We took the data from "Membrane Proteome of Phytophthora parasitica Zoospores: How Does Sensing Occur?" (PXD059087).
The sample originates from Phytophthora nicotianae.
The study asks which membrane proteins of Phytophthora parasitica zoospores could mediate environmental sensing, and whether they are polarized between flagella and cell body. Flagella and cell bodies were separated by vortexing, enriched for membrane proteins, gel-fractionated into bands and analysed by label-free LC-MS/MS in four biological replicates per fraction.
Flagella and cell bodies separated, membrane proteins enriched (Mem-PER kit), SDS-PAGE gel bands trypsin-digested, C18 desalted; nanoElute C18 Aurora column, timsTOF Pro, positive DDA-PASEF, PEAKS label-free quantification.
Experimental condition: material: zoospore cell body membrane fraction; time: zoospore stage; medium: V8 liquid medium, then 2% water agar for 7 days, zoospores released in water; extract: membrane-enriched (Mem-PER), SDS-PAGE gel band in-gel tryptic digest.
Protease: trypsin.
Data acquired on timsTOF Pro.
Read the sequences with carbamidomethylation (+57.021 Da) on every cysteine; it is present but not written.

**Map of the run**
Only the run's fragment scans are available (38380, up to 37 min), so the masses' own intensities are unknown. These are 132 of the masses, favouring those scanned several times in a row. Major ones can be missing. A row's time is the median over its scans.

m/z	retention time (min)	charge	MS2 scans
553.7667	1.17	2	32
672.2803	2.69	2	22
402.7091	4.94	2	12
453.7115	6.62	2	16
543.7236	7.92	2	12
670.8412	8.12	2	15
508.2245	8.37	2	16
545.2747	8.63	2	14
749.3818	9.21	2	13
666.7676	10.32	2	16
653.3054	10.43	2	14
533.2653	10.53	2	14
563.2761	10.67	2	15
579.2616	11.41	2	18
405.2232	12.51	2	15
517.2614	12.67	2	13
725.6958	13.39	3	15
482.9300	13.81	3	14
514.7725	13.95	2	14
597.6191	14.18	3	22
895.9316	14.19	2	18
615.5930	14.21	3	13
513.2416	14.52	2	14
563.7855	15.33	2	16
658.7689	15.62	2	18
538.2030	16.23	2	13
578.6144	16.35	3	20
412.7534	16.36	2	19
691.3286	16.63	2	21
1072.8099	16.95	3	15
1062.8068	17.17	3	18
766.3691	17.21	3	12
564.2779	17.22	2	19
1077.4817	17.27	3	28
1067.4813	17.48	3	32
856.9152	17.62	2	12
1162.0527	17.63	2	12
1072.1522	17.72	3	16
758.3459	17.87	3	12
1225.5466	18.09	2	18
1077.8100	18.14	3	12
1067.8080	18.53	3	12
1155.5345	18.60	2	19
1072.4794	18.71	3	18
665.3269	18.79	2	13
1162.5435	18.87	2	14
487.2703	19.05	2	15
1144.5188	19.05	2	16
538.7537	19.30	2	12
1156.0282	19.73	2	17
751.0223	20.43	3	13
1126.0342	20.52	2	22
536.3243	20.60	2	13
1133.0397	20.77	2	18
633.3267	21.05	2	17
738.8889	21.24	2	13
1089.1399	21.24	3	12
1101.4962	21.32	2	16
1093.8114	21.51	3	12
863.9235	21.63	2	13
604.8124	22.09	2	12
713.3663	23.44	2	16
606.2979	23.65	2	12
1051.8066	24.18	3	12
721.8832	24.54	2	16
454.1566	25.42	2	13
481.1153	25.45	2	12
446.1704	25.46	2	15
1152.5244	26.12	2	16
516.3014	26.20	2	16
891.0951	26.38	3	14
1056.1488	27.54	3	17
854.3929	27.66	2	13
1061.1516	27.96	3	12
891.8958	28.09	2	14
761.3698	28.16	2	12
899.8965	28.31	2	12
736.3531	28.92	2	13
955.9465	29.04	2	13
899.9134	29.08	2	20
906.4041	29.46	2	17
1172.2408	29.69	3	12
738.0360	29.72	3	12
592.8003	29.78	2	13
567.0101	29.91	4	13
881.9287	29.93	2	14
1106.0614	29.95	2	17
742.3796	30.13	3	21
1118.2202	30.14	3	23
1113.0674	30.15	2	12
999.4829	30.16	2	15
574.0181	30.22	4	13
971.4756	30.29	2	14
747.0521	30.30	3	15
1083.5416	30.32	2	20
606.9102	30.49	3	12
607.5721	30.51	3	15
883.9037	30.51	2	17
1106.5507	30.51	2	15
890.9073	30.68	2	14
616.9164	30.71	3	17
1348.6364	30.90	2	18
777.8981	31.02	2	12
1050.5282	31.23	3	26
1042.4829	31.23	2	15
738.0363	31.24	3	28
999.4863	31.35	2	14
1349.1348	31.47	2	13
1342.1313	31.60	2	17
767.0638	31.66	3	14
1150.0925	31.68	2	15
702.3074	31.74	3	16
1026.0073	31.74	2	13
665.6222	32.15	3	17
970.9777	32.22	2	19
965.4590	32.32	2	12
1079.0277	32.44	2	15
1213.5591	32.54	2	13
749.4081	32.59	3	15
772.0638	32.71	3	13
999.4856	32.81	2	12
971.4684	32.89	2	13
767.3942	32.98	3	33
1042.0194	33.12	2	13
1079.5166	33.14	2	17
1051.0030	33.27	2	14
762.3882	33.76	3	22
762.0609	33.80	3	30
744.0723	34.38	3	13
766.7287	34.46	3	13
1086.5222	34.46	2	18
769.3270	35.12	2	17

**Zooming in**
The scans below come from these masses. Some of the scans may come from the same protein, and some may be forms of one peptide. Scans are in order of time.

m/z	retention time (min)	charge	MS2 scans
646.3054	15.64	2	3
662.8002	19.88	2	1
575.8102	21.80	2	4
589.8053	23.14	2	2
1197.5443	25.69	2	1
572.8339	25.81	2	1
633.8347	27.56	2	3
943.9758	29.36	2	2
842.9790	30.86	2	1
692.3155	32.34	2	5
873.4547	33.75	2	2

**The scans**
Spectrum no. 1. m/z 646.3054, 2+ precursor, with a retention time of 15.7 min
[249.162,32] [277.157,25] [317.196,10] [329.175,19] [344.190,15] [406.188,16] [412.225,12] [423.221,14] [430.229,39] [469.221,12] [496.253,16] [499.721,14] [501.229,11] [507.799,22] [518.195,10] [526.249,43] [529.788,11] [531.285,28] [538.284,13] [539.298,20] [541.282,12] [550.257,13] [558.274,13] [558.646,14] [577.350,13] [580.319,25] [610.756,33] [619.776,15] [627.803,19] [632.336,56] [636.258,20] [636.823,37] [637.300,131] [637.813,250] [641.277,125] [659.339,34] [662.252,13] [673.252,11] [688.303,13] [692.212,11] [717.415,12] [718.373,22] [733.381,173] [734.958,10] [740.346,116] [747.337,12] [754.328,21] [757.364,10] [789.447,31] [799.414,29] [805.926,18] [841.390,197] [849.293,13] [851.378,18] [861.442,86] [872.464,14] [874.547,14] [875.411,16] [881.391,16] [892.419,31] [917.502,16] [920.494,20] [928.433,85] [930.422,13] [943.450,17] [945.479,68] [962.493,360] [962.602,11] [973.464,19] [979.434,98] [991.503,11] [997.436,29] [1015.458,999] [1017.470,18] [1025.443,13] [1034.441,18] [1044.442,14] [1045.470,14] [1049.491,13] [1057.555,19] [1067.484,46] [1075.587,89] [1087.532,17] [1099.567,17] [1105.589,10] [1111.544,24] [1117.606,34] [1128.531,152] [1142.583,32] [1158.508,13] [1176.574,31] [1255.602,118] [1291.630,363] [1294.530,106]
Match: no peptide assigned

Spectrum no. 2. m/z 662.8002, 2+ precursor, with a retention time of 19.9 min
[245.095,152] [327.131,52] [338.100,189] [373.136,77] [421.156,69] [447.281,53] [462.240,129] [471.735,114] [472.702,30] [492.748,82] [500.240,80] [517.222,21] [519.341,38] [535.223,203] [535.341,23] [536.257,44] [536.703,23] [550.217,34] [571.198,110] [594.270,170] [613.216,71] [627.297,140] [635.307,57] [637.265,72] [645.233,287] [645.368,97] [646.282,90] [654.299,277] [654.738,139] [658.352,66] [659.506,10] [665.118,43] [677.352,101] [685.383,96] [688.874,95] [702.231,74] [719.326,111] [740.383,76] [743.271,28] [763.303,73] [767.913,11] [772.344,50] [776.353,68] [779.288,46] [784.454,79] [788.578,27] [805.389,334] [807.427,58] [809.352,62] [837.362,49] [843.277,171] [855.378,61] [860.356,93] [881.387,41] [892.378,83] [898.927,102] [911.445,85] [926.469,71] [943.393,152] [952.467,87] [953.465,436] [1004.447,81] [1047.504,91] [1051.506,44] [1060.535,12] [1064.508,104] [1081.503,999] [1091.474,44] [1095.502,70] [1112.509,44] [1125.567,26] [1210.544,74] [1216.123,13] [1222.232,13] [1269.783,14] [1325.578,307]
Match: NEEFEEIAESK (likely)
Protein: VTT domain-containing protein (L917_18004, W2KBG7), if the peptide is right
Annotated peaks: 373.136 [b3+], 658.352 [y6-H2O+], 805.389 [y7+], 952.467 [y8+], 1081.503 [y9+], 1091.474 [b9+], 1210.544 [y10+]

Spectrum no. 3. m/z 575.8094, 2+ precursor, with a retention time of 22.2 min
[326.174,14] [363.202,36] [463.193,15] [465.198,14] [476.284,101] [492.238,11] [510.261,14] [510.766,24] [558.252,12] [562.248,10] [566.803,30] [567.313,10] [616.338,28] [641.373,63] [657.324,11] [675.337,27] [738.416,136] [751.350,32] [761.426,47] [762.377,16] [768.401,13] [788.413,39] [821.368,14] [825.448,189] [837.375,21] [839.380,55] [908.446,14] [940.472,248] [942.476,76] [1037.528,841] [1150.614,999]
Match: LPDSYVISTR (near certain)
Protein: Creatine kinase (L917_05879, W2LGV0)
Annotated peaks: 326.174 [b3+], 363.202 [y3+], 465.198 [internal DSYV], 476.284 [y4+], 510.261 [y9-H2O++], 558.252 [b5-H2O+], 562.248 [internal PDSYV], 566.803 [parent-H2O++], 657.324 [b6-H2O+], 675.337 [b6+], 738.416 [y6+], 788.413 [b7+], 825.448 [y7+], 940.472 [y8+], 1037.528 [y9+], 1150.614 [parent+]

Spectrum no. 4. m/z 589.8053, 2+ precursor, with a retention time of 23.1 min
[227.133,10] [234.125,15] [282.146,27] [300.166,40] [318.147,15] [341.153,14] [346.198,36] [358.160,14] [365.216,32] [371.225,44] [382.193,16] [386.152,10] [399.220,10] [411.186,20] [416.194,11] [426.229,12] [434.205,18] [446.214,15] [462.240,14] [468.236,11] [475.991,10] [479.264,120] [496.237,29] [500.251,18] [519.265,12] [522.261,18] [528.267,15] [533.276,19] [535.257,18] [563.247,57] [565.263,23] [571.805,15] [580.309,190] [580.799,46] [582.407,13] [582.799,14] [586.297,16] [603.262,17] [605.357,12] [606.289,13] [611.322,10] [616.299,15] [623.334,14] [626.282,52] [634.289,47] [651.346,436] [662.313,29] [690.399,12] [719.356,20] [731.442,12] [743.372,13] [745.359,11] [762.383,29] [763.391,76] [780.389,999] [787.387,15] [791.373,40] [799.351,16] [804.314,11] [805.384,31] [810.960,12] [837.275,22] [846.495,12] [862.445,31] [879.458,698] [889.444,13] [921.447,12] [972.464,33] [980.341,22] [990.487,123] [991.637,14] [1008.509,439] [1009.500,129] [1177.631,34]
Match: GLEVEATNFAK (near certain)
Protein: Trifunctional enzyme subunit alpha, mitochondrial (L914_02429, W2LUA9)
Annotated peaks: 282.146 [b3-H2O+], 358.160 [internal EVE], 365.216 [y3+], 399.220 [b4+], 434.205 [internal ATNF], 462.240 [y4-NH3+], 479.264 [y4+], 496.237 [y9-NH3++], 528.267 [b5+], 580.309 [y5+], 580.799 [parent-H2O++], 651.346 [y6+], 762.383 [y7-H2O+], 780.389 [y7+], 879.458 [y8+], 990.487 [y9-H2O+], 1008.509 [y9+]

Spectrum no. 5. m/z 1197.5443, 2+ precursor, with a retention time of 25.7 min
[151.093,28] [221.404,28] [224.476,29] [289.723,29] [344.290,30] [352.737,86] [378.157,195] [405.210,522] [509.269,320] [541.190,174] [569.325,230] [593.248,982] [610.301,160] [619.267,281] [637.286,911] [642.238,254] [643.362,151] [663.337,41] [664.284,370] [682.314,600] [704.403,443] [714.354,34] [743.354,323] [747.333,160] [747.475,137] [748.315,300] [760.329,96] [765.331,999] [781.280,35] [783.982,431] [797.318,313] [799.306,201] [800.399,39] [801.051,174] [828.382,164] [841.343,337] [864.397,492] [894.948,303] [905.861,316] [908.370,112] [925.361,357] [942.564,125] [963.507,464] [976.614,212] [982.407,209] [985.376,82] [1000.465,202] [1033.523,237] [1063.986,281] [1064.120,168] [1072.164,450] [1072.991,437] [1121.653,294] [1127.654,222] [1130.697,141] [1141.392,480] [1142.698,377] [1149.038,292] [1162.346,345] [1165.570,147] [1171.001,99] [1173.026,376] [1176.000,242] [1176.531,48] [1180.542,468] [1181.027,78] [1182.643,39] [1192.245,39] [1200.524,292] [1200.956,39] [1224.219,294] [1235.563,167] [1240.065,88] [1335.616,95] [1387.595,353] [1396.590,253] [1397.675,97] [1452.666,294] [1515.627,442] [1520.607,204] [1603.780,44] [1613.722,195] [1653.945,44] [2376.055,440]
Match: unknown

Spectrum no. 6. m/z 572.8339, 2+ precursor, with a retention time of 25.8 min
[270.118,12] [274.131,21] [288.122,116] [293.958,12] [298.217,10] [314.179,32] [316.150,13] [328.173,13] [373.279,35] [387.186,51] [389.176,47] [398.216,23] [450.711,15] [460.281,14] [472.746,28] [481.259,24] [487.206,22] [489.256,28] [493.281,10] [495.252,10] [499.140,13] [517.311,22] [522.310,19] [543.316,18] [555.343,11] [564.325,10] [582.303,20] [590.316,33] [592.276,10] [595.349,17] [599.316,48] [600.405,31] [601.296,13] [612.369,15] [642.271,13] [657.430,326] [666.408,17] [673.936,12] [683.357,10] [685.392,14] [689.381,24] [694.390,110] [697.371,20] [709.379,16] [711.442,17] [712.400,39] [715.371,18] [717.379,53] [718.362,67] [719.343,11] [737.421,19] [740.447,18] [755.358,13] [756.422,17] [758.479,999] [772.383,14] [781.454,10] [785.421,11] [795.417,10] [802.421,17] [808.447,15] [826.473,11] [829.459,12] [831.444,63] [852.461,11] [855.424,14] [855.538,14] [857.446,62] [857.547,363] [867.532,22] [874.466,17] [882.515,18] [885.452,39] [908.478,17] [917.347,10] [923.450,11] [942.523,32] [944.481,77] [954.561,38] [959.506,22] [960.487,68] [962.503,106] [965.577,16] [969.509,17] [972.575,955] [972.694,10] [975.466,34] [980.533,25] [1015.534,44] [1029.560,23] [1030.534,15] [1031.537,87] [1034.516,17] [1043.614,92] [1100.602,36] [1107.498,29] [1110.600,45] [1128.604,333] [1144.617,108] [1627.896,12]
Match: TADVTGNILLK (near certain)
Protein: Elongation factor Tu (L914_08903, W2GTJ3)
Annotated peaks: 288.122 [b3+], 316.150 [internal DVT], 373.279 [y3+], 387.186 [b4+], 522.310 [y10++], 564.325 [parent-NH3++], 600.405 [y5+], 642.271 [b7-NH3+], 657.430 [y6+], 755.358 [b8-NH3+], 758.479 [y7+], 772.383 [b8+], 857.547 [y8+], 954.561 [y9-H2O+], 972.575 [y9+], 980.533 [b10-H2O+], 1043.614 [y10+]

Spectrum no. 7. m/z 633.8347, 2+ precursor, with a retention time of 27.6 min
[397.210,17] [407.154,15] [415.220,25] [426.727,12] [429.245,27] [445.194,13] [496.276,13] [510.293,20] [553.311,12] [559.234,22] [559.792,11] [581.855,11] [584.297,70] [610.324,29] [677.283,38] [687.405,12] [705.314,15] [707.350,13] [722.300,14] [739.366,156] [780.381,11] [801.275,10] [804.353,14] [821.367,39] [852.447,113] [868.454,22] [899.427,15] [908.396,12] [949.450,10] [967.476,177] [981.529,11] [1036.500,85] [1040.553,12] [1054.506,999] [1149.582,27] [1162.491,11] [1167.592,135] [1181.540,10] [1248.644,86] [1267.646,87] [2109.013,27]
Match: VLSDLENYVSK (near certain)
Protein: Trifunctional enzyme subunit alpha, mitochondrial (L914_02429, W2LUA9)
Annotated peaks: 397.210 [b4-H2O+], 407.154 [internal ENY], 415.220 [b4+], 426.727 [y7++], 445.194 [internal SDLE], 496.276 [y4+], 510.293 [b5-H2O+], 584.297 [y10++], 610.324 [y5+], 739.366 [y6+], 852.447 [y7+], 967.476 [y8+], 1036.500 [y9-H2O+], 1054.506 [y9+], 1149.582 [y10-H2O+], 1167.592 [y10+]

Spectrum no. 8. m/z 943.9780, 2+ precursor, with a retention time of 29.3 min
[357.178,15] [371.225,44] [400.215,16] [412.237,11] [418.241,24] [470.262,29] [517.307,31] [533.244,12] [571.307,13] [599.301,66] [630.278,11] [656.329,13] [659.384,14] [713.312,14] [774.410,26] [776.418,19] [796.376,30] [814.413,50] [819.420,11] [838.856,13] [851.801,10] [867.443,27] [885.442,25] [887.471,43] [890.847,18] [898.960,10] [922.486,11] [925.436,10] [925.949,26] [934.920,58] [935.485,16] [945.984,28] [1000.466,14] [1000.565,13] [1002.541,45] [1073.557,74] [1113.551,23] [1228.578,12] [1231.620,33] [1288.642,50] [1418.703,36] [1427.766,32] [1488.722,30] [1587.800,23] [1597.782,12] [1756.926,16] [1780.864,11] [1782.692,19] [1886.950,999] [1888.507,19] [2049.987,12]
Match: IADVAEGGTADIDAAVTAAR (near certain)
Protein: Aldehyde dehydrogenase (AM587_10001702, A0A0W8CKN5)
Annotated peaks: 357.178 [internal ADVA], 418.241 [y4+], 470.262 [b5+], 517.307 [y5+], 571.307 [a6+], 599.301 [b6+], 656.329 [b7+], 659.384 [y7+], 774.410 [y8+], 796.376 [b9-H2O+], 885.442 [b10+], 1000.466 [b11+], 1002.541 [y10+], 1073.557 [y11+], 1113.551 [b12+], 1228.578 [b13+], 1231.620 [y13+], 1288.642 [y14+], 1488.722 [y16+], 1587.800 [y17+], 1886.950 [parent+]

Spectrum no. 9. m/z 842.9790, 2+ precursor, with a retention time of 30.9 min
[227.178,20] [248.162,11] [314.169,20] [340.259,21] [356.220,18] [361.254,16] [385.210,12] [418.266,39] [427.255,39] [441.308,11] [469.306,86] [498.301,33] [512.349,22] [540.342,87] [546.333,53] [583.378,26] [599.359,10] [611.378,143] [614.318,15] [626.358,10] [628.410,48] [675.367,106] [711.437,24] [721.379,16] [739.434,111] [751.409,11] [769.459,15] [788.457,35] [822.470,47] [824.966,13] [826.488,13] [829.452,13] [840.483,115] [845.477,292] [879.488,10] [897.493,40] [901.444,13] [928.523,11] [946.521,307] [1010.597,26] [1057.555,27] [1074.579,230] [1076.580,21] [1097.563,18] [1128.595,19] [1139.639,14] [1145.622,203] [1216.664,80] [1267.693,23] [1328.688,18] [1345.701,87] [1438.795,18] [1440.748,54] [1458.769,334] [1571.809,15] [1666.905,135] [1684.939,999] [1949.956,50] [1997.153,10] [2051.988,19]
Match: LILEAAQTGIEQGITK (toss-up); LILEAAQTGIEQGLTK (toss-up)
The I/L forms fit the peaks equally well.
Protein: Trifunctional enzyme subunit alpha, mitochondrial (L914_02429, W2LUA9)
Annotated peaks for the leading candidate: 227.178 [b2+], 248.162 [y2+], 340.259 [b3+], 356.220 [internal ILE], 385.210 [internal LEAA], 418.266 [y4+], 427.255 [internal ILEA], 441.308 [a4+], 469.306 [b4+], 512.349 [a5+], 540.342 [b5+], 546.333 [y5+], 611.378 [b6+], 675.367 [y6+], 721.379 [y14-NH3++], 739.434 [b7+], 788.457 [y7+], 822.470 [b8-H2O+], 840.483 [b8+], 845.477 [y8+], 879.488 [b9-H2O+], 897.493 [b9+], 928.523 [y9-H2O+], 946.521 [y9+], 1010.597 [b10+], 1057.555 [y10-NH3+], 1074.579 [y10+], 1128.595 [y11-NH3+], 1139.639 [b11+], 1145.622 [y11+], 1216.664 [y12+], 1267.693 [b12+], 1328.688 [y13-NH3+], 1345.701 [y13+], 1440.748 [y14-H2O+], 1458.769 [y14+]

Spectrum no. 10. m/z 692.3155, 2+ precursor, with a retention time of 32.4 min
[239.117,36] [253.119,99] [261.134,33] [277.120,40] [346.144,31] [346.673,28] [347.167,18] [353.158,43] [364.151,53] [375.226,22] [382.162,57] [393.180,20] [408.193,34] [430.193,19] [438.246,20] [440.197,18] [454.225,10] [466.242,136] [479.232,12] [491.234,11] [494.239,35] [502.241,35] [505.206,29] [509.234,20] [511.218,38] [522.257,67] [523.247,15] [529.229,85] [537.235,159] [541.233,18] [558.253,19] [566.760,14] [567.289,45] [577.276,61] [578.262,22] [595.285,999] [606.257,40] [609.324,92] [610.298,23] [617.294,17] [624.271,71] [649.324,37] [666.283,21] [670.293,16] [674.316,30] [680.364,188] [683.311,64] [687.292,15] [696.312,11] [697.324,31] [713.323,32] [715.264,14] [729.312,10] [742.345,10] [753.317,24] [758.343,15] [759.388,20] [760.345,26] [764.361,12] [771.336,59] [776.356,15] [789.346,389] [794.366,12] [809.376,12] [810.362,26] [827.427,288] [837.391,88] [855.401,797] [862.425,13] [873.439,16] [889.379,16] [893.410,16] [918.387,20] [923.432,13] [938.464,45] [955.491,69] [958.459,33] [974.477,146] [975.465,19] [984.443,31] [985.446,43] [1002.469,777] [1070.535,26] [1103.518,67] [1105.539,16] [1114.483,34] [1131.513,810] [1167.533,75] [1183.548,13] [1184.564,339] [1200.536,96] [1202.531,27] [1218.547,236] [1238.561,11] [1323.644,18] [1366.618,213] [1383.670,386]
Match: THNLEPYFESF (near certain)
Annotated peaks: 239.117 [b2+], 253.119 [y2+], 277.120 [internal FE], 346.673 [b6++], 353.158 [b3+], 364.151 [y3-H2O+], 382.162 [y3+], 408.193 [internal PYF], 438.246 [a4+], 466.242 [b4+], 494.239 [internal HNLE], 511.218 [y4-H2O+], 529.229 [y4+], 537.235 [internal EPYF], 567.289 [a5+], 577.276 [b5-H2O+], 578.262 [b5-NH3+], 595.285 [b5+], 624.271 [internal PYFES], 683.311 [parent-H2O++], 771.336 [y6-H2O+], 789.346 [y6+], 837.391 [b7-H2O+], 855.401 [b7+], 918.387 [y7+], 974.477 [a8+], 985.446 [b8-NH3+], 1002.469 [b8+], 1103.518 [a9+], 1114.483 [b9-NH3+], 1131.513 [b9+], 1200.536 [b10-H2O+], 1218.547 [b10+]

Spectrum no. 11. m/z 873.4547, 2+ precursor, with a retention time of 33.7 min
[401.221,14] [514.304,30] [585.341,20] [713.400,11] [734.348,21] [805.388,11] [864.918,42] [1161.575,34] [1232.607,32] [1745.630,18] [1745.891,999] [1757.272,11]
Match: PGVFIAGADIAELNACK (very likely)
Protein: Trifunctional enzyme subunit alpha, mitochondrial (L914_02429, W2LUA9)
Annotated peaks: 401.221 [b4+], 514.304 [b5+], 585.341 [b6+], 713.400 [b8+], 734.348 [y6+], 805.388 [y7+], 1161.575 [y11+], 1232.607 [y12+], 1745.891 [parent+]

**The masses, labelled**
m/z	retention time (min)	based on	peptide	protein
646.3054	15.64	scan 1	unlabelled	-
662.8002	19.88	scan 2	NEEFEEIAESK (uncertain)	VTT domain-containing protein (W2KBG7), if the peptide is right
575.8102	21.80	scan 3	LPDSYVISTR	Creatine kinase (W2LGV0)
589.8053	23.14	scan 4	GLEVEATNFAK	Trifunctional enzyme subunit alpha, mitochondrial (W2LUA9)
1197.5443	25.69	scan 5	unlabelled	-
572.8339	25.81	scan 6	TADVTGNILLK	Elongation factor Tu (W2GTJ3)
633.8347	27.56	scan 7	VLSDLENYVSK	Trifunctional enzyme subunit alpha, mitochondrial (W2LUA9)
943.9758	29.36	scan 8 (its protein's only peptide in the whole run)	IADVAEGGTADIDAAVTAAR	Aldehyde dehydrogenase (A0A0W8CKN5) (rests on one peptide)
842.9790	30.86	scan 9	LILEAAQTGIEQGITK (I or L uncertain)	Trifunctional enzyme subunit alpha, mitochondrial (W2LUA9)
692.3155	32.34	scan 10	THNLEPYFESF	-
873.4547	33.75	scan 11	PGVFIAGADIAELNACK	Trifunctional enzyme subunit alpha, mitochondrial (W2LUA9)

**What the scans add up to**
- Scans 4, 7, 9 and 11: 4 peptides of Trifunctional enzyme subunit alpha, mitochondrial (L914_02429, W2LUA9). These scans cover residues 90-106, 282-308 and 442-452 of its 747 residues.